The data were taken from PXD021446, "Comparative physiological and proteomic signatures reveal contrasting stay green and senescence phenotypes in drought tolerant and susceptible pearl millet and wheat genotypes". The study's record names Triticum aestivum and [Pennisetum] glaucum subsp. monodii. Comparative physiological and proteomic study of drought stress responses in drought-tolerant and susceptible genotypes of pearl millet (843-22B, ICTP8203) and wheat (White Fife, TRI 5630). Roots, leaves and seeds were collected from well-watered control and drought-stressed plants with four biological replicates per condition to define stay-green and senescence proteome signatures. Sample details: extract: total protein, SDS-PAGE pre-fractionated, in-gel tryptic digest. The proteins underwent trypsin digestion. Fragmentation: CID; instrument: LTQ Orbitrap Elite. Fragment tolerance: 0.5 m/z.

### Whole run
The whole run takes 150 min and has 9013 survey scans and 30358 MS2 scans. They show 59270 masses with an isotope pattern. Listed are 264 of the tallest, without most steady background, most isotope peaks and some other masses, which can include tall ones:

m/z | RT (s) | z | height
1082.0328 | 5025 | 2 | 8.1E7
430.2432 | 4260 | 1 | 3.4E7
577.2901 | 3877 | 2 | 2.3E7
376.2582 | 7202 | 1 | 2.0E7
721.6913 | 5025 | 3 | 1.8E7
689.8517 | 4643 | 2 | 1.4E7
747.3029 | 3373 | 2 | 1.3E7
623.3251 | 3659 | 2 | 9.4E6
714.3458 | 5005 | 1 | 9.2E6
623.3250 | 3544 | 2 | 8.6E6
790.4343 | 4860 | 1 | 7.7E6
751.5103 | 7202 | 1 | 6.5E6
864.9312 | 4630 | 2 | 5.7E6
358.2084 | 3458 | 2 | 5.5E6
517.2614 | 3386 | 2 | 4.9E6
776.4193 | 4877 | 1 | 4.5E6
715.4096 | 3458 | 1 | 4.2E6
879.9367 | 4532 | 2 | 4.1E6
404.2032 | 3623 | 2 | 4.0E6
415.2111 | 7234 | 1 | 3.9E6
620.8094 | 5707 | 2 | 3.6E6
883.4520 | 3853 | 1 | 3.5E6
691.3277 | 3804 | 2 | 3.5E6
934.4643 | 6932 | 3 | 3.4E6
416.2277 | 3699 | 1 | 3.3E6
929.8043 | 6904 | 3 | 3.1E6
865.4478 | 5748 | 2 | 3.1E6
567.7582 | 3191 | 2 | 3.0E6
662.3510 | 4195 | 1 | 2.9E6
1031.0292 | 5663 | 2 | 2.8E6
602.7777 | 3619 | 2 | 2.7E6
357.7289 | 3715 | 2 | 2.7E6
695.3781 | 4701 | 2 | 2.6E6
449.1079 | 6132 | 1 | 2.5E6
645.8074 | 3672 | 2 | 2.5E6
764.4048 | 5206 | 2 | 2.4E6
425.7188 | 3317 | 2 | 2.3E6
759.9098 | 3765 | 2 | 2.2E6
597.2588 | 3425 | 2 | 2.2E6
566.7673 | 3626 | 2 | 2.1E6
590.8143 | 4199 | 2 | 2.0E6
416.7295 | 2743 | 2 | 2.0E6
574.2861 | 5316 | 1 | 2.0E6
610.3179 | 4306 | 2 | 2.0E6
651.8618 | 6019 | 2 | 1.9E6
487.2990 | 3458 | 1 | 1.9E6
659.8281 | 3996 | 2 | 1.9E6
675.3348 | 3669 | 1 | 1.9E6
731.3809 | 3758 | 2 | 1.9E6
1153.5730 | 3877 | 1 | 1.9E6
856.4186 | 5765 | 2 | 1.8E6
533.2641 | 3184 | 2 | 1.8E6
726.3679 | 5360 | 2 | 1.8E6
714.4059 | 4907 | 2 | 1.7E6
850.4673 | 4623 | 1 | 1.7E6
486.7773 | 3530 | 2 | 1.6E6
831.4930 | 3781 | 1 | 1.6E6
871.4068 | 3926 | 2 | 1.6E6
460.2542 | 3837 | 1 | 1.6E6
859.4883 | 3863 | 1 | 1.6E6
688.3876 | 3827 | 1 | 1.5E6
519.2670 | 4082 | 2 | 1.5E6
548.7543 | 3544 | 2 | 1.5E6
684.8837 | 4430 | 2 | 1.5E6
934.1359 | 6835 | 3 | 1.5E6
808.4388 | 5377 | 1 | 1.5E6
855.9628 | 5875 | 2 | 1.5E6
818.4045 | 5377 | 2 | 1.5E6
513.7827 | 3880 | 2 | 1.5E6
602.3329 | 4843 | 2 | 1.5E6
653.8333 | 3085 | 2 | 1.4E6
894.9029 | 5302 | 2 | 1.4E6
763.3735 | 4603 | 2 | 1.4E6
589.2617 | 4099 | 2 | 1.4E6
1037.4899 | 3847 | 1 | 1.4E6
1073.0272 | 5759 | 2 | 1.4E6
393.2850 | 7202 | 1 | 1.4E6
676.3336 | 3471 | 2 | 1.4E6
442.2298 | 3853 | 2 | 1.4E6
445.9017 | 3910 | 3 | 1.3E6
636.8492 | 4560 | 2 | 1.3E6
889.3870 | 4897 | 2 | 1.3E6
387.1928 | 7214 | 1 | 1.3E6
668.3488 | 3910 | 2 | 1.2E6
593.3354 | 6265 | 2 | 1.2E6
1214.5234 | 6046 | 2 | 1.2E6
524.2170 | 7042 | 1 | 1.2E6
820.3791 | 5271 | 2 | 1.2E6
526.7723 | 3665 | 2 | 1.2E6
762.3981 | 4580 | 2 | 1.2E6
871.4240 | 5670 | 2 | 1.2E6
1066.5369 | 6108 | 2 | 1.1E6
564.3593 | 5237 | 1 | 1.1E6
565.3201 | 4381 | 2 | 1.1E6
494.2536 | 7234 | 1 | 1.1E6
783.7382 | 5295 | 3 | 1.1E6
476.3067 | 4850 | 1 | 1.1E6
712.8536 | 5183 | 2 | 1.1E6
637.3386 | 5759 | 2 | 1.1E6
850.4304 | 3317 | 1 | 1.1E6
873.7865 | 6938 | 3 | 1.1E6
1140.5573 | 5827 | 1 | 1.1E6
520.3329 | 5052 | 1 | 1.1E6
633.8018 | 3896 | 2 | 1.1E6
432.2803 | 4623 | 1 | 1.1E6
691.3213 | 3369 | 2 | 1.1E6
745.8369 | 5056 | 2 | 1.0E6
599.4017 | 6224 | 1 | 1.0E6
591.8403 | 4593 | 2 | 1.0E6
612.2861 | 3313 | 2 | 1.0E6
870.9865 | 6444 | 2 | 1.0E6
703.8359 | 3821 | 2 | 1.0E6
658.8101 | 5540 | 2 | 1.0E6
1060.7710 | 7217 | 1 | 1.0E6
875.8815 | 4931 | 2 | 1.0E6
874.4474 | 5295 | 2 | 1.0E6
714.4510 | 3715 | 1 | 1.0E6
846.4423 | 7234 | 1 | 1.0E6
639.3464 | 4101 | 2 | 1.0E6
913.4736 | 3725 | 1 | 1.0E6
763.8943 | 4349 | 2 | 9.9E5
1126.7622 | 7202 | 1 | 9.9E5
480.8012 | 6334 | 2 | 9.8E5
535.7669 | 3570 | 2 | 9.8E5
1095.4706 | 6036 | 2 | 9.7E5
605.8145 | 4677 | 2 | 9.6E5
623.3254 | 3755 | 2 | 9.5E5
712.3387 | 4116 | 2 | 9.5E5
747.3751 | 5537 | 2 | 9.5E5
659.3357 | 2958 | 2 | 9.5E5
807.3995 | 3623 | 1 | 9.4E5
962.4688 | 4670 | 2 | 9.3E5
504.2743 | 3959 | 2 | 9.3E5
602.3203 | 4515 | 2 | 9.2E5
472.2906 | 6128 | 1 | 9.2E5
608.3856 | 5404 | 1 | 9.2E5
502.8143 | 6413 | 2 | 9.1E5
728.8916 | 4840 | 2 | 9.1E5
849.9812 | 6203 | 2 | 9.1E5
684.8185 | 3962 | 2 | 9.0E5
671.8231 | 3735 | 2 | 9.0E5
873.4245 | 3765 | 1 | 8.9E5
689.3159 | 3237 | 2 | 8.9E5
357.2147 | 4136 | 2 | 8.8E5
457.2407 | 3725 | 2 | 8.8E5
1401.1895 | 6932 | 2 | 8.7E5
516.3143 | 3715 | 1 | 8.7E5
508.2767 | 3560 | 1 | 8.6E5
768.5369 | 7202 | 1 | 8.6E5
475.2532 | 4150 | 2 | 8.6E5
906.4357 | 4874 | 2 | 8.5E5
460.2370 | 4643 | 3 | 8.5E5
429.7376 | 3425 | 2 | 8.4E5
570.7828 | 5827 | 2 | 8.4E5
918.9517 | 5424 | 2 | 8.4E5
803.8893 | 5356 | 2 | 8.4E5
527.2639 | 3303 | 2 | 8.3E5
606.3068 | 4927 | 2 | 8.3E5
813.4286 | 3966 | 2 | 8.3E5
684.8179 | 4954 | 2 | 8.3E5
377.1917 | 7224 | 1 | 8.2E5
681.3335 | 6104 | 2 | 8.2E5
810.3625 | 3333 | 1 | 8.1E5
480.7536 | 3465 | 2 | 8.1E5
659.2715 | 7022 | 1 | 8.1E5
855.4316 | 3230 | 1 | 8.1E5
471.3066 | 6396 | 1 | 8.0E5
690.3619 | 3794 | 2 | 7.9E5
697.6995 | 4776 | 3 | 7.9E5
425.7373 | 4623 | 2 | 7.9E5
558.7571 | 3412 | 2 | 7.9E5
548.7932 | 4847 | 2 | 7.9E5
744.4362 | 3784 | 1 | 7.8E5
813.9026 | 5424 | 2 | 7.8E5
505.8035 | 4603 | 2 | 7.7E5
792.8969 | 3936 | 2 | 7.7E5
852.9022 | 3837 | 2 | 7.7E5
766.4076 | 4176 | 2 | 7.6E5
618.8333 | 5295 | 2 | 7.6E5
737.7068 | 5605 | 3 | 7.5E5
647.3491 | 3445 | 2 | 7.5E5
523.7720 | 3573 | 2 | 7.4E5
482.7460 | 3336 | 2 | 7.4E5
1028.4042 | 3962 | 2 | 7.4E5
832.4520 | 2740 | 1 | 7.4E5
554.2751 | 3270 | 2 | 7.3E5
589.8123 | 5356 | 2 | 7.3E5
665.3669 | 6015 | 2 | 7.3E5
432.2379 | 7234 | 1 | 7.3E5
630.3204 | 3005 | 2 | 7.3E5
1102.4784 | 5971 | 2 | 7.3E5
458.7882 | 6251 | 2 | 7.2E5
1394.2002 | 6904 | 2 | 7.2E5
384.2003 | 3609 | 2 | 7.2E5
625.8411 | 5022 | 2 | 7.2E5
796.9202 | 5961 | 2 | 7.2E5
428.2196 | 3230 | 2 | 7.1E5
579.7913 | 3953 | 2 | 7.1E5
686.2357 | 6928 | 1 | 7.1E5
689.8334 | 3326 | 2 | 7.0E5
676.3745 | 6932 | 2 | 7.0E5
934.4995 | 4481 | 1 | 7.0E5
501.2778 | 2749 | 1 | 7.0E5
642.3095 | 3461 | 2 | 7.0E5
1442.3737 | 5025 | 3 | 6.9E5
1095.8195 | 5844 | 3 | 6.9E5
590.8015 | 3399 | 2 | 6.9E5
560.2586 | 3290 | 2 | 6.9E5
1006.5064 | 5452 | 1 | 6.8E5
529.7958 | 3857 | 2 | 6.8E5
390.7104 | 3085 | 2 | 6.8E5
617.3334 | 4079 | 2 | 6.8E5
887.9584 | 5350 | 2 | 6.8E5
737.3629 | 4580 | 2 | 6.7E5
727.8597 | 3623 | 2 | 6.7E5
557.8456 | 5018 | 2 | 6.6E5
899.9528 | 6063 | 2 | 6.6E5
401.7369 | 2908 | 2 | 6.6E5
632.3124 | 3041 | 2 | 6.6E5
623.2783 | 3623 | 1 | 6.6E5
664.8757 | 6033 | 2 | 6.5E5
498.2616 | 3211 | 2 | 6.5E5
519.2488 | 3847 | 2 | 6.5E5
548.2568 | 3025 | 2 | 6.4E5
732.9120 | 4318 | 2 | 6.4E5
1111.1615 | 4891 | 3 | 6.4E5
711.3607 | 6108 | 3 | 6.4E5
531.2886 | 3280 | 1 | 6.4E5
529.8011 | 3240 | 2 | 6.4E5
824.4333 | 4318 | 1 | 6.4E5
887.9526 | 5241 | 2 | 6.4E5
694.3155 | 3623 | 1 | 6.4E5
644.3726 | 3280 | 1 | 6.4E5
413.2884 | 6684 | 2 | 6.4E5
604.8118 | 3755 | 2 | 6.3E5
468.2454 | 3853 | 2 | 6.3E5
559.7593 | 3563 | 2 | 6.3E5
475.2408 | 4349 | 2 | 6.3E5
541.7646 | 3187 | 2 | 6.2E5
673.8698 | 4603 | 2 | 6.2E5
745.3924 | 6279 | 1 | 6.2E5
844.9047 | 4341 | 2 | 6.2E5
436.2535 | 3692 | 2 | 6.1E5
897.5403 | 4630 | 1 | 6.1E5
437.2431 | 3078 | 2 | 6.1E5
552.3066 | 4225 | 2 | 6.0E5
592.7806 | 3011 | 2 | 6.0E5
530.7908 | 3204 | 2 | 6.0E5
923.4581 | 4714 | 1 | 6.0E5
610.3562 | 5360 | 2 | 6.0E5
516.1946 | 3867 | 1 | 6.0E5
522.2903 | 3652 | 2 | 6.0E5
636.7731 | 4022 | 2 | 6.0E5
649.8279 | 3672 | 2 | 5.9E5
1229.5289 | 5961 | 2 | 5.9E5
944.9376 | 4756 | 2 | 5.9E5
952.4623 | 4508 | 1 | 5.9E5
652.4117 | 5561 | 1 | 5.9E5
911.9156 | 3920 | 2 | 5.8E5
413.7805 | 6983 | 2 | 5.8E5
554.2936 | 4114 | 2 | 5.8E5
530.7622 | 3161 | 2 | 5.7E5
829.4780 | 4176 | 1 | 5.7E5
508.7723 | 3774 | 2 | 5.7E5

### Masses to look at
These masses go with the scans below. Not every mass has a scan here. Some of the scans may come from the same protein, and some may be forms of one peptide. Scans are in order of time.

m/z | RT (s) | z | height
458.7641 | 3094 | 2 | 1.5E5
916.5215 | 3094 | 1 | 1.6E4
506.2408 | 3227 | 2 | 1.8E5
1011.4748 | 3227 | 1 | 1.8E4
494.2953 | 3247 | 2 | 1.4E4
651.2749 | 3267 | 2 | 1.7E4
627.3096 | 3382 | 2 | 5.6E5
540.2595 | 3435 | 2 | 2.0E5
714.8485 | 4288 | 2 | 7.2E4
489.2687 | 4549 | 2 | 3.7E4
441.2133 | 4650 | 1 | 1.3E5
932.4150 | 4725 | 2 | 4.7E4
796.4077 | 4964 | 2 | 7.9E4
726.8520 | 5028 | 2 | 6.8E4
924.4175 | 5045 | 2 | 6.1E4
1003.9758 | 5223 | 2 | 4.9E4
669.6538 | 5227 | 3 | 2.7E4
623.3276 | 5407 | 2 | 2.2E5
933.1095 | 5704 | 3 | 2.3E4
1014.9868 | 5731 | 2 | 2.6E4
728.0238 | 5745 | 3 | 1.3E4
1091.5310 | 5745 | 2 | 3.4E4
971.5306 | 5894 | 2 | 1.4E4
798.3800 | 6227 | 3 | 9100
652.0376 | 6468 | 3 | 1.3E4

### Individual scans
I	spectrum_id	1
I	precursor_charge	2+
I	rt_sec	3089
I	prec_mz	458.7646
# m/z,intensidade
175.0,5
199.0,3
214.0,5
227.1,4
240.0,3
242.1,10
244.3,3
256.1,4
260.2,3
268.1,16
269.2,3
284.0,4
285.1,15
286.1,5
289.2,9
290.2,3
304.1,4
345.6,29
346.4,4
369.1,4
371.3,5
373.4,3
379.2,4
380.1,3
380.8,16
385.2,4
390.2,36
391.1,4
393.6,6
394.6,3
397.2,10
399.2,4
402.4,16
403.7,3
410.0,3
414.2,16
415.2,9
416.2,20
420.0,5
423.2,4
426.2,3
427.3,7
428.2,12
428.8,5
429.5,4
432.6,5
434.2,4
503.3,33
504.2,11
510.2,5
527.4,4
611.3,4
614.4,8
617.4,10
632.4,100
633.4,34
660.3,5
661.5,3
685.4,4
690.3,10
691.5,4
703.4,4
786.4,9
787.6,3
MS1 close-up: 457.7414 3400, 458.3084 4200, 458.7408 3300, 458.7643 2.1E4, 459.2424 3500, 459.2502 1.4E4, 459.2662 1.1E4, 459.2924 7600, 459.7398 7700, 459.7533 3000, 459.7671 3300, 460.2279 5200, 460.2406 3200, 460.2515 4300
Suggested sequence: IK[Carbamyl]EITGGR
Conf.: very likely
From: Enoyl reductase (ER) domain-containing protein (LOC123156878, A0A3B6SI63, Triticum aestivum)
Marked peaks: 175.0 (y(1)), 289.2 (y(3)), 390.2 (y(4)), 503.3 (y(5)), 632.4 (y(6)), 402.4 (y(7)²⁺), 285.1 (b(2)), 414.2 (b(3)), 527.4 (b(4)), 685.4 (b(6)), 614.4 (y(6)-H2O), 786.4 (y(7)-NH3), 268.1 (b(2)-NH3), 397.2 (b(3)-NH3), 510.2 (b(4)-NH3), 611.3 (b(5)-NH3), 391.1 (y(4) isotope), 504.2 (y(5) isotope), 633.4 (y(6) isotope), 787.6 (y(7)-NH3 isotope)

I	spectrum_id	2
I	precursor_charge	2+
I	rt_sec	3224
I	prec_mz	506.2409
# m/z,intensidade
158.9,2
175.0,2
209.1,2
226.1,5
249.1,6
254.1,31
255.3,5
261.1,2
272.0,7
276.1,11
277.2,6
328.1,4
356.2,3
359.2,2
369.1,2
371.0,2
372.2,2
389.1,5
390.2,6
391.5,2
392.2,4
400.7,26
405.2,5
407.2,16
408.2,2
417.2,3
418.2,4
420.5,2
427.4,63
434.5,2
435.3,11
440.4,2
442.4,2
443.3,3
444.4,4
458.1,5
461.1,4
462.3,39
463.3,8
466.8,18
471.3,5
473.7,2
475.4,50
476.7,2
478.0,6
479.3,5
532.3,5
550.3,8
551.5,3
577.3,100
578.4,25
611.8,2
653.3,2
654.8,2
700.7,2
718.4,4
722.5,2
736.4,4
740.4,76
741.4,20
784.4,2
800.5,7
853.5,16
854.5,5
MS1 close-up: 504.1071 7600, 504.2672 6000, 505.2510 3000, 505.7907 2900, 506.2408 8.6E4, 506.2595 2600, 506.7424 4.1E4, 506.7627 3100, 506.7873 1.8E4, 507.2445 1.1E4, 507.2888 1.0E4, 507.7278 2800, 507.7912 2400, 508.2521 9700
Suggested sequence: GTLYDGETR
Conf.: near certain
From: Enoyl reductase (ER) domain-containing protein (LOC123156878, A0A3B6SI63, Triticum aestivum)
Marked peaks: 276.1 (y(2)), 405.2 (y(3)), 462.3 (y(4)), 577.3 (y(5)), 740.4 (y(6)), 853.5 (y(7)), 427.4 (y(7)²⁺), 435.3 (b(4)), 550.3 (b(5)), 736.4 (b(7)), 254.1 (b(3)-H2O), 417.2 (b(4)-H2O), 532.3 (b(5)-H2O), 718.4 (b(7)-H2O), 407.2 (a(4)), 463.3 (y(4) isotope), 551.5 (b(5) isotope), 578.4 (y(5) isotope), 741.4 (y(6) isotope), 854.5 (y(7) isotope)

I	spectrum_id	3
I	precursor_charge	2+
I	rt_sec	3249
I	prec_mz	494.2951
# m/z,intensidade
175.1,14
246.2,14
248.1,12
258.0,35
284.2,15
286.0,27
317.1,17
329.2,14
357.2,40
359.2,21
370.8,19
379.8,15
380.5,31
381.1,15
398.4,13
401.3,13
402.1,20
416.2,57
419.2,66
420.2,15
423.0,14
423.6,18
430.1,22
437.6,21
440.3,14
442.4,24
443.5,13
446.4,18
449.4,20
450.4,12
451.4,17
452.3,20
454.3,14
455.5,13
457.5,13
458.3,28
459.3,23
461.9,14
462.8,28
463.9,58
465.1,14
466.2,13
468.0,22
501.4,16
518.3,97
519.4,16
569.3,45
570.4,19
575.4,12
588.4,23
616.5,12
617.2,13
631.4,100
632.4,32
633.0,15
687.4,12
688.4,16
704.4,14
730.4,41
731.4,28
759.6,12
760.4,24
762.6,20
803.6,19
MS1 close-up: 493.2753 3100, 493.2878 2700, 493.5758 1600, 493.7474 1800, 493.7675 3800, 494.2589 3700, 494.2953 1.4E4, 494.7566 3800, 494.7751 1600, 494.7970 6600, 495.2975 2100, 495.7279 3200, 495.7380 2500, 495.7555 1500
Suggested sequence: AGEVLVK[Carbamyl]TK
Conf.: very likely
From: Enoyl reductase (ER) domain-containing protein (LOC123156878, A0A3B6SI63, Triticum aestivum)
Marked peaks: 248.1 (y(2)), 419.2 (y(3)), 518.3 (y(4)), 631.4 (y(5)), 730.4 (y(6)), 258.0 (b(3)), 357.2 (b(4)), 569.3 (b(6)), 401.3 (y(3)-H2O), 420.2 (y(3) isotope), 519.4 (y(4) isotope), 570.4 (b(6) isotope), 632.4 (y(5) isotope)

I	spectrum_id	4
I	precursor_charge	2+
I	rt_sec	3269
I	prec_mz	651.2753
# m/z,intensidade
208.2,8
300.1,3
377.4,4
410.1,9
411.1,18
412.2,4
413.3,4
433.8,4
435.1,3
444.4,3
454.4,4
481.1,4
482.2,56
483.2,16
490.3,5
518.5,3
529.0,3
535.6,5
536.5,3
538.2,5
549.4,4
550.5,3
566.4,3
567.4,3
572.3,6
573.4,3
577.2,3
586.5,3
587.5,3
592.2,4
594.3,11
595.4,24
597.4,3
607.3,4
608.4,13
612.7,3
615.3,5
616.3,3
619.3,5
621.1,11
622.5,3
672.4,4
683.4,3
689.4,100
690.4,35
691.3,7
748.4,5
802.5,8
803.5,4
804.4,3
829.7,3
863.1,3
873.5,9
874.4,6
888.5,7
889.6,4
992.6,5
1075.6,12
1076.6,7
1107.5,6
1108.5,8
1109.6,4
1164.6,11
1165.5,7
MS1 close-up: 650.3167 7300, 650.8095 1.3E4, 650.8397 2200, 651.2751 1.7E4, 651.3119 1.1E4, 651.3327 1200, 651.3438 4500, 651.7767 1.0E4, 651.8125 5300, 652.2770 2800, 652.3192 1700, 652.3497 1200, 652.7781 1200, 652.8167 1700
Suggested sequence: HGDEDEEAMLR
Conf.: very likely
From: FAD-binding PCMH-type domain-containing protein (LOC123085292, A0A3B6HSW1, Triticum aestivum)
Marked peaks: 490.3 (y(4)), 619.3 (y(5)), 748.4 (y(6)), 992.6 (y(8)), 1107.5 (y(9)), 1164.6 (y(10)), 683.4 (b(6)), 411.1 (a(4)), 1165.5 (y(10) isotope)

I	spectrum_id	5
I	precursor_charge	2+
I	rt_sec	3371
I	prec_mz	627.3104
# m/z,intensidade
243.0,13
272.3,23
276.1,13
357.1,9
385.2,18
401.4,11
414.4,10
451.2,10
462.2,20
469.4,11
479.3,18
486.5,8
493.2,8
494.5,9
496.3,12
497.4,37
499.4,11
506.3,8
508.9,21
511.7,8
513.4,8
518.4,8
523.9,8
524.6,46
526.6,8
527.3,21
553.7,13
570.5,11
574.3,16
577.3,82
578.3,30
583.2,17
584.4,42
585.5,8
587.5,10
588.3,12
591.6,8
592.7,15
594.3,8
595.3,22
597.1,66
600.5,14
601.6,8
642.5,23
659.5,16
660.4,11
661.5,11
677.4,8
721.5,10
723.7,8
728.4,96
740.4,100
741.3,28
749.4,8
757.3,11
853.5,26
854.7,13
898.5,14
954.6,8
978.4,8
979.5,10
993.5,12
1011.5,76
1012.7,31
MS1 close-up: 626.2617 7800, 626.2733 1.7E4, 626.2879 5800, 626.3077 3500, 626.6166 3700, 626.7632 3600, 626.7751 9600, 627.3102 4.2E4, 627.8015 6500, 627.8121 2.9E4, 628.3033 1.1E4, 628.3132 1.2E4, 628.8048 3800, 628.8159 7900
Compared with scan 2, the neutral mass is about 242.14 Da heavier. The peaks in common include scan 2's y(2), y(4), y(5), y(6) and y(7). Shifted by that mass: scan 2's b(4) to 677.4 (b(6) here), b(7) to 978.4 (b(9) here).
Suggested sequence: AK[Carbamyl]GTLYDGETR
Conf.: very likely
From: Enoyl reductase (ER) domain-containing protein (LOC123156878, A0A3B6SI63, Triticum aestivum)
Marked peaks: 276.1 (y(2)), 462.2 (y(4)), 577.3 (y(5)), 740.4 (y(6)), 853.5 (y(7)), 954.6 (y(8)), 1011.5 (y(9)), 506.3 (y(9)²⁺), 401.4 (b(4)), 677.4 (b(6)), 978.4 (b(9)), 993.5 (y(9)-H2O), 496.3 (b(5)-H2O), 272.3 (a(3)), 497.4 (y(9)-H2O²⁺ or b(5)-NH3), 578.3 (y(5) isotope), 741.3 (y(6) isotope)

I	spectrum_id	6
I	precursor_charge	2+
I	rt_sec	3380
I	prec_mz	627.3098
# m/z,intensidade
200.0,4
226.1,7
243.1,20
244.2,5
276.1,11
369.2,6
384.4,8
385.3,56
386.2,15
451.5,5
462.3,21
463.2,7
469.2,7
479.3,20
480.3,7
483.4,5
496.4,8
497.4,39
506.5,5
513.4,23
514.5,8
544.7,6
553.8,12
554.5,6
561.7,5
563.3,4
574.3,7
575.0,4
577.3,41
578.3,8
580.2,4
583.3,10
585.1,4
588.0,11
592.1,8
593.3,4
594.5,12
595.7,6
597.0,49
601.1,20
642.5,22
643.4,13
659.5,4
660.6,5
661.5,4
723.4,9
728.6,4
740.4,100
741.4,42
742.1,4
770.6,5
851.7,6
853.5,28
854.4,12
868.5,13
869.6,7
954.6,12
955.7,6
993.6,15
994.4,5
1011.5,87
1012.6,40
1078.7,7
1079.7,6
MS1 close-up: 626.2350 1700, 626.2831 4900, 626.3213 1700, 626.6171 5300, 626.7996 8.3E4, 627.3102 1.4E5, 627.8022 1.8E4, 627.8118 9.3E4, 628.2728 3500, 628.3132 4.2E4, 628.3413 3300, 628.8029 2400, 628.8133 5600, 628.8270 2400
The same precursor as scan 5 and at about the same time. The peaks in common include that scan's y(2), y(4), y(5), y(6), y(7), y(8) and y(9).
Suggested sequence: AK[Carbamyl]GTLYDGETR
Conf.: very likely
From: Enoyl reductase (ER) domain-containing protein (LOC123156878, A0A3B6SI63, Triticum aestivum)
Marked peaks: 276.1 (y(2)), 462.3 (y(4)), 577.3 (y(5)), 740.4 (y(6)), 853.5 (y(7)), 954.6 (y(8)), 1011.5 (y(9)), 592.1 (y(10)²⁺), 243.1 (b(2)), 723.4 (y(6)-NH3), 226.1 (b(2)-NH3), 496.4 (b(5)-H2O), 497.4 (y(9)-H2O²⁺ or b(5)-NH3), 463.2 (y(4) isotope), 578.3 (y(5) isotope), 741.4 (y(6) isotope), 854.4 (y(7) isotope), 955.7 (y(8) isotope), 1012.6 (y(9) isotope)

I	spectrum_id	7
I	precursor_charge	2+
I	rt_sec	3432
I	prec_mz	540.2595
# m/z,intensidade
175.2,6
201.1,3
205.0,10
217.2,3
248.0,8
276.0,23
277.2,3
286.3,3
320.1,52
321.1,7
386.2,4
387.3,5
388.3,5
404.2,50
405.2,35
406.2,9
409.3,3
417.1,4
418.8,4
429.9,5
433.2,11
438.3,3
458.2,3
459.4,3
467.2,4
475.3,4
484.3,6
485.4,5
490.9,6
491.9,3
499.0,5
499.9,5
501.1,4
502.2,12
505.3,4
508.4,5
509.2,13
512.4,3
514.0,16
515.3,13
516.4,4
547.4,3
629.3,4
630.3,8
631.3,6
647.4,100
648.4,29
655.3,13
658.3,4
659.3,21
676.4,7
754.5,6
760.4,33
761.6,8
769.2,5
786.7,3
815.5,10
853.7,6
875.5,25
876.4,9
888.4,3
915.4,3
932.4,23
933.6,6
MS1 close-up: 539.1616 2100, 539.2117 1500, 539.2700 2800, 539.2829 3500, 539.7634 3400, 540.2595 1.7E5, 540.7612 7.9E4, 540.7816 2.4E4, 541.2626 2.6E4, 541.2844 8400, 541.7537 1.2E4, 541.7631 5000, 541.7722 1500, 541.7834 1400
Suggested sequence: FGDLNEQTR
Conf.: near certain
From: RRM domain-containing protein (CAMPLR22A2D_LOCUS2131, A0A9R1ESJ1, Triticum aestivum)
Marked peaks: 175.2 (y(1)), 276.0 (y(2)), 404.2 (y(3)), 647.4 (y(5)), 760.4 (y(6)), 875.5 (y(7)), 932.4 (y(8)), 205.0 (b(2)), 320.1 (b(3)), 433.2 (b(4)), 547.4 (b(5)), 676.4 (b(6)), 386.2 (y(3)-H2O), 387.3 (y(3)-NH3), 515.3 (y(4)-H2O), 629.3 (y(5)-H2O), 630.3 (y(5)-NH3), 915.4 (y(8)-NH3), 658.3 (b(6)-H2O), 659.3 (b(6)-NH3), 888.4 (b(8)-NH3), 516.4 (y(4)-H2O isotope), 648.4 (y(5) isotope), 761.6 (y(6) isotope), 876.4 (y(7) isotope), 933.6 (y(8) isotope)

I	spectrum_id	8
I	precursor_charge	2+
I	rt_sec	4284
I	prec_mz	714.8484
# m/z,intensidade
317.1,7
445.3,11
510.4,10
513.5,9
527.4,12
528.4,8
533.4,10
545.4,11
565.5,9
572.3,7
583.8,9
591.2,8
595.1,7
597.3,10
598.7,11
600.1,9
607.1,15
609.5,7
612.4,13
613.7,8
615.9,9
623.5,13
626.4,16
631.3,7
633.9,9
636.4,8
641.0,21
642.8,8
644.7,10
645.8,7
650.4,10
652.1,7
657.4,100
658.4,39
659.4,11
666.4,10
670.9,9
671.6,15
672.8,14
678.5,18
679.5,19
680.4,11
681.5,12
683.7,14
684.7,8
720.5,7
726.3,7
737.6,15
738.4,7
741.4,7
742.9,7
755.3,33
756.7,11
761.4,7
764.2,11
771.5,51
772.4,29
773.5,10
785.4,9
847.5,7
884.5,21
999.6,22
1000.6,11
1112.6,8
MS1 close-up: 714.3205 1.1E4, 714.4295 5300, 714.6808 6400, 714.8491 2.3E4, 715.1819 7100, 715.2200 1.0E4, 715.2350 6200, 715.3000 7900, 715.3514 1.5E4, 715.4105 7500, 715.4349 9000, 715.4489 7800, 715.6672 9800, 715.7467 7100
Suggested sequence: MGQLDLNPDGNVR
Conf.: near certain
From: Peroxidase 1 (LOC123186813, A0A3B6UBP2, Triticum aestivum)
Marked peaks: 445.3 (y(4)), 657.4 (y(6)), 771.5 (y(7)), 884.5 (y(8)), 999.6 (y(9)), 1112.6 (y(10)), 317.1 (b(3)), 545.4 (b(5)), 755.3 (b(7)-NH3), 1000.6 (y(9) isotope)

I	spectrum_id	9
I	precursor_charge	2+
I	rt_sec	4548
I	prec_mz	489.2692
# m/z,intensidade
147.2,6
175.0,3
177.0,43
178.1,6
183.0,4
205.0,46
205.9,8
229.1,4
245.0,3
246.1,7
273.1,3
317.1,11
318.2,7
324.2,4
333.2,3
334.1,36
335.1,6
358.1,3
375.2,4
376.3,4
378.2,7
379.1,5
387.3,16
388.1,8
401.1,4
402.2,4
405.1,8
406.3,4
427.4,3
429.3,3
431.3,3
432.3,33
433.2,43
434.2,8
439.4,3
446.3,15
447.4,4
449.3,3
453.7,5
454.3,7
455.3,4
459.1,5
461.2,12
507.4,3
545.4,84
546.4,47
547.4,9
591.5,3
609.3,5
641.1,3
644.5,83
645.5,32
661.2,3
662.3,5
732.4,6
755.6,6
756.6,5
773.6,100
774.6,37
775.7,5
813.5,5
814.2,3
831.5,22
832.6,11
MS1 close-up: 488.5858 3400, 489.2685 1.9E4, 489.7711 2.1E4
Suggested sequence: GFEVIDAVK
Conf.: near certain
From: Peroxidase 1 (LOC123186813, A0A3B6UBP2, Triticum aestivum)
Marked peaks: 147.2 (y(1)), 317.1 (y(3)), 432.3 (y(4)), 545.4 (y(5)), 644.5 (y(6)), 773.6 (y(7)), 387.3 (y(7)²⁺), 461.2 (y(8)²⁺), 205.0 (b(2)), 334.1 (b(3)), 433.2 (b(4)), 732.4 (b(7)), 831.5 (b(8)), 813.5 (b(8)-H2O), 177.0 (a(2)), 434.2 (b(4) isotope), 645.5 (y(6) isotope), 774.6 (y(7) isotope), 832.6 (b(8) isotope)

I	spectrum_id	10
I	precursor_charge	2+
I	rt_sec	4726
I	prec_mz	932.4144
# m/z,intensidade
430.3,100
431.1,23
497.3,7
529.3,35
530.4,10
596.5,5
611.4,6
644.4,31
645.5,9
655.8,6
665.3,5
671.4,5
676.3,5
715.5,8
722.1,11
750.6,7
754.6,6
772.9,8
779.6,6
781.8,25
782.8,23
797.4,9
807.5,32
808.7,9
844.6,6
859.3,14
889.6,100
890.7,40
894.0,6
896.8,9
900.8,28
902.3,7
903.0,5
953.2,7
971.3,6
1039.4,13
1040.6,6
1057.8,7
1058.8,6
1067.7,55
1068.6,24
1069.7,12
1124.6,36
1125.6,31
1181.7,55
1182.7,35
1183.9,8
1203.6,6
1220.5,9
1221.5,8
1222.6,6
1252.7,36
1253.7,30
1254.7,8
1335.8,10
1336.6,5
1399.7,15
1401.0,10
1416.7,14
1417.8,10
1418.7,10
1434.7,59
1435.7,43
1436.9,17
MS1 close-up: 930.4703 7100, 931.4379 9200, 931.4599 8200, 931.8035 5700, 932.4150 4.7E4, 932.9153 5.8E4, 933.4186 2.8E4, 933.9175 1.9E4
Suggested sequence: DSVYM[Oxidation]AGGPYYDVPTGR
Conf.: near certain
From: Peroxidase 1 (LOC123186813, A0A3B6UBP2, Triticum aestivum)
Marked peaks: 430.3 (y(4)), 529.3 (y(5)), 644.4 (y(6)), 807.5 (y(7)), 1067.7 (y(9)), 1124.6 (y(10)), 1181.7 (y(11)), 1252.7 (y(12)), 1399.7 (y(13)), 797.4 (b(8)), 1220.5 (b(11)), 1434.7 (b(13)), 665.3 (b(6)-H2O), 1203.6 (b(11)-NH3), 1416.7 (b(13)-H2O), 431.1 (y(4) isotope), 530.4 (y(5) isotope), 645.5 (y(6) isotope), 1068.6 (y(9) isotope), 1125.6 (y(10) isotope), 1182.7 (y(11) isotope), 1221.5 (b(11) isotope), 1253.7 (y(12) isotope), 1417.8 (b(13)-H2O isotope), 1435.7 (b(13) isotope)

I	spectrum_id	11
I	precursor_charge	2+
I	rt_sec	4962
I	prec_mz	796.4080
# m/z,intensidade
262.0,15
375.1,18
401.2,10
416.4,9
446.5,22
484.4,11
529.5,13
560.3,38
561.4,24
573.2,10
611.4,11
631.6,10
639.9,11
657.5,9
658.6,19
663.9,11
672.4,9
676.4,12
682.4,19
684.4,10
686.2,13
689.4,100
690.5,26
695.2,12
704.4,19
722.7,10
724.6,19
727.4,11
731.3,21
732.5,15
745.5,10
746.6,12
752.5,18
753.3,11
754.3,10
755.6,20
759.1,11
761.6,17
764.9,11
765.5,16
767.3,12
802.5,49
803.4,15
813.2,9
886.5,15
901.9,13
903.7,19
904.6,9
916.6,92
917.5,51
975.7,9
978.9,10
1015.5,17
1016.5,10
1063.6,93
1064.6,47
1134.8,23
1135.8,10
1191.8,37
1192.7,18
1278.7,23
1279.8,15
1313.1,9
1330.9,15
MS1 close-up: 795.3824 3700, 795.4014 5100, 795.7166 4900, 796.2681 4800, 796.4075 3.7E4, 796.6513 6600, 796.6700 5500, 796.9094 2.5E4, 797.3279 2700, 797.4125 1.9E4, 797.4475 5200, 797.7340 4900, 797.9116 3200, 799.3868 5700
Suggested sequence: LAESGAFNLENAISR
Conf.: near certain
From: Enoyl reductase (ER) domain-containing protein (LOC123156878, A0A3B6SI63, Triticum aestivum)
Marked peaks: 446.5 (y(4)), 560.3 (y(5)), 689.4 (y(6)), 802.5 (y(7)), 916.6 (y(8)), 1063.6 (y(9)), 1191.8 (y(11)), 1278.7 (y(12)), 639.9 (y(12)²⁺), 704.4 (y(13)²⁺), 401.2 (b(4)), 529.5 (b(6)), 676.4 (b(7)), 903.7 (b(9)), 672.4 (y(6)-NH3), 886.5 (b(9)-NH3), 1015.5 (b(10)-NH3), 690.5 (y(6) isotope), 803.4 (y(7) isotope), 904.6 (b(9) isotope), 917.5 (y(8) isotope), 1016.5 (b(10)-NH3 isotope), 1064.6 (y(9) isotope), 1192.7 (y(11) isotope), 1279.8 (y(12) isotope)

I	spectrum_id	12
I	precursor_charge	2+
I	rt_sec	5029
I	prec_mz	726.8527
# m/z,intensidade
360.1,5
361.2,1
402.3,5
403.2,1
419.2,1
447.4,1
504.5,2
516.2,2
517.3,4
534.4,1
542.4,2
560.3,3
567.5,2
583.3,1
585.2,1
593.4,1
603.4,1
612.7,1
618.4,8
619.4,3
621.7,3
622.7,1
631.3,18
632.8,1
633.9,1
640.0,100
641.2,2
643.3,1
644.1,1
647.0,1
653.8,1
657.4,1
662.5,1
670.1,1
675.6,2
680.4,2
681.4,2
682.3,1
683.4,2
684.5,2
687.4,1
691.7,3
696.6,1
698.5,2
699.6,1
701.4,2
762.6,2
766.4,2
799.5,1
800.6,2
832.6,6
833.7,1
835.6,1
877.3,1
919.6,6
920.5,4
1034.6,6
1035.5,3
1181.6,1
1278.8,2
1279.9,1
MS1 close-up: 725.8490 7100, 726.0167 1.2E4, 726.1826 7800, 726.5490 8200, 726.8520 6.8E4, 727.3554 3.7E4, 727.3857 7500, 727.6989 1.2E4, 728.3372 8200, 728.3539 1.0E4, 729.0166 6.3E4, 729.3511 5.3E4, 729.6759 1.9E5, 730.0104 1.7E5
Suggested sequence: SSPFDSLTTDNLR
Conf.: near certain
From: Serine protease EDA2 (LOC123181301, A0A3B5ZT42, Triticum aestivum)
Marked peaks: 402.3 (y(3)), 517.3 (y(4)), 618.4 (y(5)), 832.6 (y(7)), 919.6 (y(8)), 1034.6 (y(9)), 640.0 (y(11)²⁺), 683.4 (y(12)²⁺), 631.3 (y(11)-H2O²⁺ or y(11)-NH3²⁺), 403.2 (y(3) isotope), 619.4 (y(5) isotope), 833.7 (y(7) isotope), 920.5 (y(8) isotope), 1035.5 (y(9) isotope)

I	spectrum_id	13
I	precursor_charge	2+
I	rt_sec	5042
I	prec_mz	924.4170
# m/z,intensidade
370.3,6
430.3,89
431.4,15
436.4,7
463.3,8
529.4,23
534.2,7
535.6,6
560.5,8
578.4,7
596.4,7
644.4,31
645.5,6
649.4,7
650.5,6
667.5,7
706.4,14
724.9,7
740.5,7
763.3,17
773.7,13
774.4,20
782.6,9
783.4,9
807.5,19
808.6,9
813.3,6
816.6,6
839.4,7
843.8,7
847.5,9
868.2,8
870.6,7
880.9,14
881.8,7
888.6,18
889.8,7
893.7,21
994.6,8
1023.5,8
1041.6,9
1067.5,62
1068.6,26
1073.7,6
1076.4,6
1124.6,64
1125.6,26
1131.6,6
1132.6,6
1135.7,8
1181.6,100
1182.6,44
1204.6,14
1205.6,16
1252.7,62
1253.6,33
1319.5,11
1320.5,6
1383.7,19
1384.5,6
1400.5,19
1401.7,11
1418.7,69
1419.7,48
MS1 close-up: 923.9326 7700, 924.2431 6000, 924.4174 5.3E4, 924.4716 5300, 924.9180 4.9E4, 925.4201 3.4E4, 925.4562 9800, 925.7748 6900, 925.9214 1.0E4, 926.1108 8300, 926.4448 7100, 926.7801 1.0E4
Relative to scan 10, the neutral mass is about 15.99 Da lighter. Shared peaks include that scan's y(4), y(5), y(6), y(7), y(9), y(10), y(11) and y(12). Moved by the same mass: that scan's b(11) to 1204.6, b(13) to 1418.7, y(13) to 1383.7.
Suggested sequence: DSVYMAGGPYYDVPTGR
Conf.: near certain
From: Peroxidase 1 (LOC123186813, A0A3B6UBP2, Triticum aestivum)
Marked peaks: 430.3 (y(4)), 529.4 (y(5)), 644.4 (y(6)), 807.5 (y(7)), 1067.5 (y(9)), 534.2 (y(9)²⁺), 1124.6 (y(10)), 1181.6 (y(11)), 1252.7 (y(12)), 1383.7 (y(13)), 596.4 (b(5)), 667.5 (b(6)), 1041.6 (b(10)), 1204.6 (b(11)), 1319.5 (b(12)), 1418.7 (b(13)), 649.4 (b(6)-H2O), 706.4 (b(7)-H2O), 763.3 (b(8)-H2O), 1023.5 (b(10)-H2O), 431.4 (y(4) isotope), 645.5 (y(6) isotope), 808.6 (y(7) isotope), 1068.6 (y(9) isotope), 1125.6 (y(10) isotope), 1182.6 (y(11) isotope), 1253.6 (y(12) isotope), 1320.5 (b(12) isotope), 1384.5 (y(13) isotope), 1419.7 (b(13) isotope)

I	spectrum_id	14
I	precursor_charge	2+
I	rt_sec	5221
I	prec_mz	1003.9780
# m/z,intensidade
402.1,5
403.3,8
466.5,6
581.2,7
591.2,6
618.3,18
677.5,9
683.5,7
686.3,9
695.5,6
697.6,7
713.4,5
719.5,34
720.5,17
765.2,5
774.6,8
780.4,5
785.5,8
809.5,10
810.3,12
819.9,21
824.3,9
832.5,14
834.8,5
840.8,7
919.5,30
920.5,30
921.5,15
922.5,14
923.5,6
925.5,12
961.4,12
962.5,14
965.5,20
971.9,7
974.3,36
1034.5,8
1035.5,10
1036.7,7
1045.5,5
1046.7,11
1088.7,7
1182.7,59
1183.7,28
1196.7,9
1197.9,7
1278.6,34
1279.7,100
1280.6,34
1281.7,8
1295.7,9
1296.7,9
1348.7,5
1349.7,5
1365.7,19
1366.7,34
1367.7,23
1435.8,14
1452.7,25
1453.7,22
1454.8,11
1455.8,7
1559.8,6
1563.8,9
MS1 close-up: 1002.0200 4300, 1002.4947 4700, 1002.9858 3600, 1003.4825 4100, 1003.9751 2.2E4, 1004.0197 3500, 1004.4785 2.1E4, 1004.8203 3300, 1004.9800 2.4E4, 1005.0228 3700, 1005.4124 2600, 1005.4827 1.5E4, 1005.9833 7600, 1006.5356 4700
Against scan 12, this peptide measures about 554.25 Da heavier. Shared peaks include scan 12's y(5), y(7), y(8), y(9) and y(12)²⁺.
Suggested sequence: YYGK[Carbamyl]SSPFDSLTTDNLR
Conf.: likely
From: Serine protease EDA2 (LOC123181301, A0A3B5ZT42, Triticum aestivum), if the peptide is right
Marked peaks: 618.3 (y(5)), 719.5 (y(6)), 832.5 (y(7)), 919.5 (y(8)), 1034.5 (y(9)), 1278.6 (y(11)), 1365.7 (y(12)), 683.5 (y(12)²⁺), 1452.7 (y(13)), 1088.7 (b(9)), 695.5 (b(12)²⁺), 1348.7 (y(12)-NH3), 1435.8 (y(13)-NH3), 720.5 (y(6) isotope), 1349.7 (y(12)-NH3 isotope), 1453.7 (y(13) isotope)

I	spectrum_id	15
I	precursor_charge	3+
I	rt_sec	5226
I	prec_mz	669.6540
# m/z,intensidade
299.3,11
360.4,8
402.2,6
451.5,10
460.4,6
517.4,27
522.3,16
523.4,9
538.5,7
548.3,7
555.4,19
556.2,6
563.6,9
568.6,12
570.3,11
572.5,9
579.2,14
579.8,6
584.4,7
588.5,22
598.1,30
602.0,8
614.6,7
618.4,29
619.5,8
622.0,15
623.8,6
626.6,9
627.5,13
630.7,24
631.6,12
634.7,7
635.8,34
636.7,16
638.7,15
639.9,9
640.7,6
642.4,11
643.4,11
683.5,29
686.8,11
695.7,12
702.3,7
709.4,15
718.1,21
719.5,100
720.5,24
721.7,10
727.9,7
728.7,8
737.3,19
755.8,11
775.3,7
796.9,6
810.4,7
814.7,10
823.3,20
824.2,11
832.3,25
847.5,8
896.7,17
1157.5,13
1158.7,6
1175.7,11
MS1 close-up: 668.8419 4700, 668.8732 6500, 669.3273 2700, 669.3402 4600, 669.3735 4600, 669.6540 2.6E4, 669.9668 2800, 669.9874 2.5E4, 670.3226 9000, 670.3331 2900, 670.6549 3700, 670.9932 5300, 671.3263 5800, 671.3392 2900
Against scan 12, the neutral mass is about 554.25 Da heavier. Recurring here: scan 12's y(3), y(4), y(5) and y(12)²⁺.
Suggested sequence: YYGK[Carbamyl]SSPFDSLTTDNLR
Conf.: likely
Next best: [Carbamyl]-YYGKSSPFDSLTTDNLR (long shot)
Same sequence; the site is what is uncertain.
From: Serine protease EDA2 (LOC123181301, A0A3B5ZT42, Triticum aestivum)
Marked peaks, taking the likeliest candidate: 402.2 (y(3)), 517.4 (y(4)), 618.4 (y(5)), 719.5 (y(6)), 360.4 (y(6)²⁺), 460.4 (y(8)²⁺), 683.5 (y(12)²⁺), 555.4 (b(4)), 642.4 (b(5)), 1175.7 (b(10)), 588.5 (b(10)²⁺), 695.7 (b(12)²⁺), 451.5 (y(8)-H2O²⁺), 718.1 (y(13)-H2O²⁺), 635.8 (b(11)-H2O²⁺), 299.3 (a(2)), 556.2 (b(4) isotope), 619.5 (y(5) isotope), 720.5 (y(6) isotope)

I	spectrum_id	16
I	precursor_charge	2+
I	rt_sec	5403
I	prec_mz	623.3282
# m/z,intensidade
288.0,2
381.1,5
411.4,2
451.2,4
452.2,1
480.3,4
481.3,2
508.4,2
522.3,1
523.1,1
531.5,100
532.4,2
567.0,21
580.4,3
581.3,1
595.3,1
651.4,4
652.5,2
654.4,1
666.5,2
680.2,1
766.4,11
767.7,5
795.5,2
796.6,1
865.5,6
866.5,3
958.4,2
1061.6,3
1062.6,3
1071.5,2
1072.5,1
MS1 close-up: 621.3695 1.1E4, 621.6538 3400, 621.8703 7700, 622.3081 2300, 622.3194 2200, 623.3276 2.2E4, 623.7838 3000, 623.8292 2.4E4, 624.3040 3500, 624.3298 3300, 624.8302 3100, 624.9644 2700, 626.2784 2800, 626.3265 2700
Suggested sequence: [Acetyl]-AAPVVDAEYLR
Conf.: near certain
From: L-ascorbate peroxidase (CFC21_109151, A0A9R1MKJ9, Triticum aestivum)
Marked peaks: 451.2 (y(3)), 580.4 (y(4)), 651.4 (y(5)), 766.4 (y(6)), 865.5 (y(7)), 1061.6 (y(9)), 531.5 (y(9)²⁺), 567.0 (y(10)²⁺), 381.1 (b(4)), 480.3 (b(5)), 595.3 (b(6)), 795.5 (b(8)), 958.4 (b(9)), 1071.5 (b(10)), 452.2 (y(3) isotope), 481.3 (b(5) isotope), 581.3 (y(4) isotope), 652.5 (y(5) isotope), 796.6 (b(8) isotope), 866.5 (y(7) isotope), 1062.6 (y(9) isotope), 1072.5 (b(10) isotope)

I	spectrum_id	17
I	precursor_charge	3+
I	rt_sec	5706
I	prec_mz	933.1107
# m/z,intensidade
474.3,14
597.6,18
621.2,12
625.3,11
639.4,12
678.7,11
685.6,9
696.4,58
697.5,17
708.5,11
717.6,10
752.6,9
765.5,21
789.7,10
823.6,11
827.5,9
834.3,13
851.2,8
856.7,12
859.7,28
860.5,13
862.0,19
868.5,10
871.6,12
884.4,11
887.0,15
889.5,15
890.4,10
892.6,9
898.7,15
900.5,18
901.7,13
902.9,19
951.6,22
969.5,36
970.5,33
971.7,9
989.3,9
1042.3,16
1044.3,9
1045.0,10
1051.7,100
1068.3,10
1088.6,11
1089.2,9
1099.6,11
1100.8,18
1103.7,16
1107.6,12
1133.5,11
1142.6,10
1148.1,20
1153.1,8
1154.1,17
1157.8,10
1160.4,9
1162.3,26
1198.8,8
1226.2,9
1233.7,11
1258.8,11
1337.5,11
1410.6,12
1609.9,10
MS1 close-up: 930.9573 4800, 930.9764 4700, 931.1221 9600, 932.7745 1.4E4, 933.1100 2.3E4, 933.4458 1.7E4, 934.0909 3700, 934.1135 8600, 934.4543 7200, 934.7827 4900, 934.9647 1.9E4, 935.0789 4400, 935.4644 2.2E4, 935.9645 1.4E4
Suggested sequence: AAGAAAALVYPDPLEYGGSAGEGSFPDSR isolated at M+1
Conf.: very likely
From: Peptidase M28 domain-containing protein (LOC123079070, A0A3B6GV67, Triticum aestivum)
Marked peaks: 474.3 (y(4)), 708.5 (y(6)), 765.5 (y(7)), 951.6 (y(9)), 969.5 (y(19)²⁺), 1100.8 (y(21)²⁺), 597.6 (b(8)), 696.4 (b(9)), 859.7 (b(10)), 1088.6 (b(24)²⁺), 1162.3 (b(25)²⁺), 697.5 (b(9) isotope), 860.5 (b(10) isotope)

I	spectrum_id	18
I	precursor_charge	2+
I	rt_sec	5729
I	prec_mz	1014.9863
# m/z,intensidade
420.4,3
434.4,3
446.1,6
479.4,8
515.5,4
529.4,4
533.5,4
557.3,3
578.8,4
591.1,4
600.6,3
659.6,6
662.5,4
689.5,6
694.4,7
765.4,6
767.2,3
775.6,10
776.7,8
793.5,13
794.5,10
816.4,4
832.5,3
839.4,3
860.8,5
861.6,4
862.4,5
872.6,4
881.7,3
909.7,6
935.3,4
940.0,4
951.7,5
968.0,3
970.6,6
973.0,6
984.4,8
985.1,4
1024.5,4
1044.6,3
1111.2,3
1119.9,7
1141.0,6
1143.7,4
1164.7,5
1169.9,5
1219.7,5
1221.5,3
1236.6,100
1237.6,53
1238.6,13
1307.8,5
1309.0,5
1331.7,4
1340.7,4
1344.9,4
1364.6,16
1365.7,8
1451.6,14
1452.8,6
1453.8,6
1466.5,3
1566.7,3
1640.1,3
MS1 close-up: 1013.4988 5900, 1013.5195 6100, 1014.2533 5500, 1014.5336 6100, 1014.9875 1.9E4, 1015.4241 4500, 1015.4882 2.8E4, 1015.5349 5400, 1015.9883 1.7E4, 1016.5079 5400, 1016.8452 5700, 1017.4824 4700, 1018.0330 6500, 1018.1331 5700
Suggested sequence: VFAFLSGAPDYGDGQLDTR
Conf.: very likely
From: Sec23/Sec24 trunk domain-containing protein (CFC21_112749, A0A9R0G5E3, Triticum aestivum)
Marked peaks: 689.5 (y(6)), 1024.5 (y(9)), 1236.6 (y(11)), 1364.6 (y(13)), 1451.6 (y(14)), 793.5 (b(8)), 1340.7 (b(13)), 1219.7 (y(11)-NH3), 775.6 (b(8)-H2O), 872.6 (b(9)-H2O), 694.4 (a(7)), 765.4 (a(8)), 1237.6 (y(11) isotope), 1365.7 (y(13) isotope), 1452.8 (y(14) isotope)

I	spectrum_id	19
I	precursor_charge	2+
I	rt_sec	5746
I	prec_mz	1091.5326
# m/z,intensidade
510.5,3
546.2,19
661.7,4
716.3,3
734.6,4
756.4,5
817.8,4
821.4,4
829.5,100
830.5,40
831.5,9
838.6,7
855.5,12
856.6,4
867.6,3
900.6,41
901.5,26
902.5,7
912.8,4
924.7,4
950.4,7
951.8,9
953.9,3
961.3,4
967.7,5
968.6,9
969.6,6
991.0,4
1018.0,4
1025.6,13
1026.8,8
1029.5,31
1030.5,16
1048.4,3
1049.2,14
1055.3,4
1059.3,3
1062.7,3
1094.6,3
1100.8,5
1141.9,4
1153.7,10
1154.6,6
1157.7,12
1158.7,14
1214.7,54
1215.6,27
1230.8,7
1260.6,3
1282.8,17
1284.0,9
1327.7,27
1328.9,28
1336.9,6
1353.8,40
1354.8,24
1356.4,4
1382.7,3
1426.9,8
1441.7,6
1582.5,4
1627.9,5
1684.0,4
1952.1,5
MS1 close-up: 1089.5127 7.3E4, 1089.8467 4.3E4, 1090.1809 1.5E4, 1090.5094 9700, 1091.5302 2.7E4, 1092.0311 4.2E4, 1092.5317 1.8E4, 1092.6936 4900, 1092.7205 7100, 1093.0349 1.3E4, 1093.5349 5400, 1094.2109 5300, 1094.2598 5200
Suggested sequence: DAAEIQQVLGGAEAPADWQGR
Conf.: near certain
From: Peptidase M28 domain-containing protein (LOC123079070, A0A3B6GV67, Triticum aestivum)
Marked peaks: 546.2 (y(4)), 829.5 (y(7)), 900.6 (y(8)), 1029.5 (y(9)), 1100.8 (y(10)), 1157.7 (y(11)), 1214.7 (y(12)), 1327.7 (y(13)), 1426.9 (y(14)), 756.4 (b(7)), 855.5 (b(8)), 968.6 (b(9)), 1025.6 (b(10)), 1153.7 (b(12)), 1282.8 (b(13)), 1353.8 (b(14)), 838.6 (b(8)-NH3), 1336.9 (b(14)-NH3), 830.5 (y(7) isotope), 856.6 (b(8) isotope), 901.5 (y(8) isotope), 969.6 (b(9) isotope), 1026.8 (b(10) isotope), 1030.5 (y(9) isotope), 1154.6 (b(12) isotope), 1215.6 (y(12) isotope), 1284.0 (b(13) isotope), 1354.8 (b(14) isotope)

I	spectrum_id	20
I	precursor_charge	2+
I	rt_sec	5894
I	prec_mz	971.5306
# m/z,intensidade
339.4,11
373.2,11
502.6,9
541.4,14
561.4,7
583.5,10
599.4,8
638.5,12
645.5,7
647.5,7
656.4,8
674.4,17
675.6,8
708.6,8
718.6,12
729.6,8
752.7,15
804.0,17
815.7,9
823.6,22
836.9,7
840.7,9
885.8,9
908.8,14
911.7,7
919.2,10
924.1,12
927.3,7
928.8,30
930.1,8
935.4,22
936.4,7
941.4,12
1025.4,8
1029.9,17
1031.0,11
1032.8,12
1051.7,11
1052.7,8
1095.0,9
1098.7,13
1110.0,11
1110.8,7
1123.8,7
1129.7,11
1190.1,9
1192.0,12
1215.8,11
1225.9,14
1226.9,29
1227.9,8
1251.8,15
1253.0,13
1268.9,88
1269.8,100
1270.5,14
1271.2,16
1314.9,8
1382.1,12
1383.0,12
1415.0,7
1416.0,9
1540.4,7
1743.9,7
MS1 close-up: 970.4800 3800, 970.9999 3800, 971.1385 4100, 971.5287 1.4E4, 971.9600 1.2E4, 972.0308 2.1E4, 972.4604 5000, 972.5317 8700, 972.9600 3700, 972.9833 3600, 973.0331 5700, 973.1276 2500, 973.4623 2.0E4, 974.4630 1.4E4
Suggested sequence: ADDTSALPAATLK[Carbamyl]AAELIK
Conf.: likely
Next best: ADDTSALPAATLKAAELIK[Carbamyl] (long shot)
Same sequence; the site is what is uncertain.
From: Peroxidase 1 (LOC123186813, A0A3B6UBP2, Triticum aestivum)
Marked peaks, taking the likeliest candidate: 502.6 (y(4)), 815.7 (y(7)), 928.8 (y(8)), 1029.9 (y(9)), 1268.9 (y(12)), 1382.1 (y(13)), 561.4 (b(6)), 674.4 (b(7)), 911.7 (y(8)-NH3), 1251.8 (y(12)-NH3), 927.3 (y(18)-H2O²⁺), 656.4 (b(7)-H2O), 1031.0 (y(9) isotope), 1253.0 (y(12)-NH3 isotope), 1383.0 (y(13) isotope)

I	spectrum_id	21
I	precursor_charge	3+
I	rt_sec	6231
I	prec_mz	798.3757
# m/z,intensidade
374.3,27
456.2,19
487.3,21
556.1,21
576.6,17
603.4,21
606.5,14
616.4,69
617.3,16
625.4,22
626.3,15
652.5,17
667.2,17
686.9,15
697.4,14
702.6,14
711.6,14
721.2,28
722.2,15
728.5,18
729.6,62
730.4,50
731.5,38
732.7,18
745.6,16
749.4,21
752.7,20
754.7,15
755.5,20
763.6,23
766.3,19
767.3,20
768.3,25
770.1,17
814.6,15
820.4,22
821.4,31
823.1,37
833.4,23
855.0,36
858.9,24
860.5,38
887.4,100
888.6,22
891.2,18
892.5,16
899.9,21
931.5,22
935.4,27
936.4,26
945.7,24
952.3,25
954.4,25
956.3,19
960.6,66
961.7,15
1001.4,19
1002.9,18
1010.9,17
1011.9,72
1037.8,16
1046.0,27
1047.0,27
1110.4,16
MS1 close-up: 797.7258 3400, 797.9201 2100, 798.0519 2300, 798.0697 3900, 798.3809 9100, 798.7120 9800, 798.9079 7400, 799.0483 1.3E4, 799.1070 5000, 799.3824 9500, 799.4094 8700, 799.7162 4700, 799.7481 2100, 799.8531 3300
Suggested sequence: DAWTFGAADPNSGTAAMIELAQR
Conf.: near certain
From: Peptidase M28 domain-containing protein (LOC123079070, A0A3B6GV67, Triticum aestivum)
Marked peaks: 374.3 (y(3)), 487.3 (y(4)), 616.4 (y(5)), 729.6 (y(6)), 860.5 (y(7)), 931.5 (y(8)), 823.1 (y(16)²⁺), 887.4 (y(18)²⁺), 960.6 (y(19)²⁺), 749.4 (b(7)), 820.4 (b(8)), 935.4 (b(9)), 767.3 (b(16)²⁺), 1046.0 (b(21)²⁺), 456.2 (b(4)-H2O)

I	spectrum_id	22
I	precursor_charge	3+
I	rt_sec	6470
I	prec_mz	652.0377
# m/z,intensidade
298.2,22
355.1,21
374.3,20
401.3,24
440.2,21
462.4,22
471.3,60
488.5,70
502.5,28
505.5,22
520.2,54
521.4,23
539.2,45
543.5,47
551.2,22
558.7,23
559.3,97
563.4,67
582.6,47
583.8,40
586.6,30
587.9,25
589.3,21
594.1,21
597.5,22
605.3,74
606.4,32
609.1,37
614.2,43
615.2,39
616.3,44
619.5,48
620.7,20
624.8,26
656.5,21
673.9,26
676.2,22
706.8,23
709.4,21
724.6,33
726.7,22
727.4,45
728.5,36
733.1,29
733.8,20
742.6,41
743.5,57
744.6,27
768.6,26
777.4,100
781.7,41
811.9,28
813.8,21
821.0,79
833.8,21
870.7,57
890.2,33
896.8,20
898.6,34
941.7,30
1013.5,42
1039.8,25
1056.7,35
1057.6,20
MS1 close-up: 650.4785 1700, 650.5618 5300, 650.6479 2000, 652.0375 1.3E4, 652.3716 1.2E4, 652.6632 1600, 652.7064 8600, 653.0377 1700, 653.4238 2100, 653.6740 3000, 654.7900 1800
Suggested sequence: DVVSAALAK[Carbamyl]DPTLAASLLR
Conf.: very likely
From: Peroxidase 1 (LOC123186813, A0A3B6UBP2, Triticum aestivum)
Marked peaks: 488.5 (y(4)), 559.3 (y(5)), 743.5 (y(7)), 941.7 (y(9)), 471.3 (y(9)²⁺), 1056.7 (y(10)), 706.8 (y(13)²⁺), 821.0 (y(16)²⁺), 870.7 (y(17)²⁺), 543.5 (b(6)), 656.5 (b(7)), 727.4 (b(8)), 898.6 (b(9)), 1013.5 (b(10)), 733.1 (y(14)-H2O²⁺), 709.4 (b(8)-H2O), 597.5 (b(12)-H2O²⁺), 401.3 (y(3) or b(4)), 614.2 (y(18)³⁺ or y(11)²⁺), 733.8 (b(15)²⁺ or y(14)-NH3²⁺), 768.6 (b(16)-H2O²⁺ or y(15)-H2O²⁺), 777.4 (b(16)²⁺ or y(15)²⁺), 744.6 (y(7) isotope), 1057.6 (y(10) isotope)

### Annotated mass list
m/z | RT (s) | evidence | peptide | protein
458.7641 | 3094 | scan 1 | IK[Carbamyl]EITGGR | Enoyl reductase (ER) domain-containing protein (A0A3B6SI63)
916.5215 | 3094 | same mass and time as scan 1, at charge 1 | IK[Carbamyl]EITGGR | Enoyl reductase (ER) domain-containing protein (A0A3B6SI63)
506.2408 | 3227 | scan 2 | GTLYDGETR | Enoyl reductase (ER) domain-containing protein (A0A3B6SI63)
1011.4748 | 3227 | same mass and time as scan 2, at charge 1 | GTLYDGETR | Enoyl reductase (ER) domain-containing protein (A0A3B6SI63)
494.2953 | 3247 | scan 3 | AGEVLVK[Carbamyl]TK | Enoyl reductase (ER) domain-containing protein (A0A3B6SI63)
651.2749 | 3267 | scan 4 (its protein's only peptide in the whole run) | HGDEDEEAMLR | FAD-binding PCMH-type domain-containing protein (A0A3B6HSW1) (rests on one peptide)
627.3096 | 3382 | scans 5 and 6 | AK[Carbamyl]GTLYDGETR | Enoyl reductase (ER) domain-containing protein (A0A3B6SI63)
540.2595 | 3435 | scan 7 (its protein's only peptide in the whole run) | FGDLNEQTR | RRM domain-containing protein (A0A9R1ESJ1) (rests on one peptide)
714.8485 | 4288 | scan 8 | MGQLDLNPDGNVR | Peroxidase 1 (A0A3B6UBP2)
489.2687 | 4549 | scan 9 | GFEVIDAVK | Peroxidase 1 (A0A3B6UBP2)
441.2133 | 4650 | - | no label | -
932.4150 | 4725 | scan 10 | DSVYM[Oxidation]AGGPYYDVPTGR | Peroxidase 1 (A0A3B6UBP2)
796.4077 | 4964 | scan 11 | LAESGAFNLENAISR | Enoyl reductase (ER) domain-containing protein (A0A3B6SI63)
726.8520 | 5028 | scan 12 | SSPFDSLTTDNLR | Serine protease EDA2 (A0A3B5ZT42)
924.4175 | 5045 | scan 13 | DSVYMAGGPYYDVPTGR | Peroxidase 1 (A0A3B6UBP2)
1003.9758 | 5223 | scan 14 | YYGK[Carbamyl]SSPFDSLTTDNLR (uncertain) | Serine protease EDA2 (A0A3B5ZT42), if the peptide is right
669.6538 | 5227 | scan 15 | YYGK[Carbamyl]SSPFDSLTTDNLR (site uncertain) | Serine protease EDA2 (A0A3B5ZT42)
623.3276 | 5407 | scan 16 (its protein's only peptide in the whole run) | [Acetyl]-AAPVVDAEYLR | L-ascorbate peroxidase (A0A9R1MKJ9) (rests on one peptide)
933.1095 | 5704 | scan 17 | AAGAAAALVYPDPLEYGGSAGEGSFPDSR isolated at M+1 | Peptidase M28 domain-containing protein (A0A3B6GV67)
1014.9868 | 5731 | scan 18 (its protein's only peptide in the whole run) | VFAFLSGAPDYGDGQLDTR | Sec23/Sec24 trunk domain-containing protein (A0A9R0G5E3) (rests on one peptide)
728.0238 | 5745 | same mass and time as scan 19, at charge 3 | DAAEIQQVLGGAEAPADWQGR | Peptidase M28 domain-containing protein (A0A3B6GV67)
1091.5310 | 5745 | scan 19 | DAAEIQQVLGGAEAPADWQGR | Peptidase M28 domain-containing protein (A0A3B6GV67)
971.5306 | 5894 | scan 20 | ADDTSALPAATLK[Carbamyl]AAELIK (site uncertain) | Peroxidase 1 (A0A3B6UBP2)
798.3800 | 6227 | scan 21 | DAWTFGAADPNSGTAAMIELAQR | Peptidase M28 domain-containing protein (A0A3B6GV67)
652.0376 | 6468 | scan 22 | DVVSAALAK[Carbamyl]DPTLAASLLR | Peroxidase 1 (A0A3B6UBP2)

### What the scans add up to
- Scans 1, 2, 3, 5, 6 and 11: 5 peptides of Enoyl reductase (ER) domain-containing protein (LOC123156878, A0A3B6SI63, Triticum aestivum). These scans cover residues 66-74, 158-168, 292-299 and 371-385 of its 415 residues.
- Scans 8, 9, 10, 13, 20 and 22: 5 peptides of Peroxidase 1 (LOC123186813, A0A3B6UBP2, Triticum aestivum). These scans cover residues 144-162, 200-208, 231-247, 255-273 and 404-416 of its 423 residues.
- Scans 12 and 15: 2 peptides of Serine protease EDA2 (LOC123181301, A0A3B5ZT42, Triticum aestivum). These scans cover residues 123-139 of its 490 residues. Scan 14 may belong here too.
- Scans 17, 19 and 21: 3 peptides of Peptidase M28 domain-containing protein (LOC123079070, A0A3B6GV67, Triticum aestivum). These scans cover residues 215-243, 299-319 and 371-393 of its 729 residues.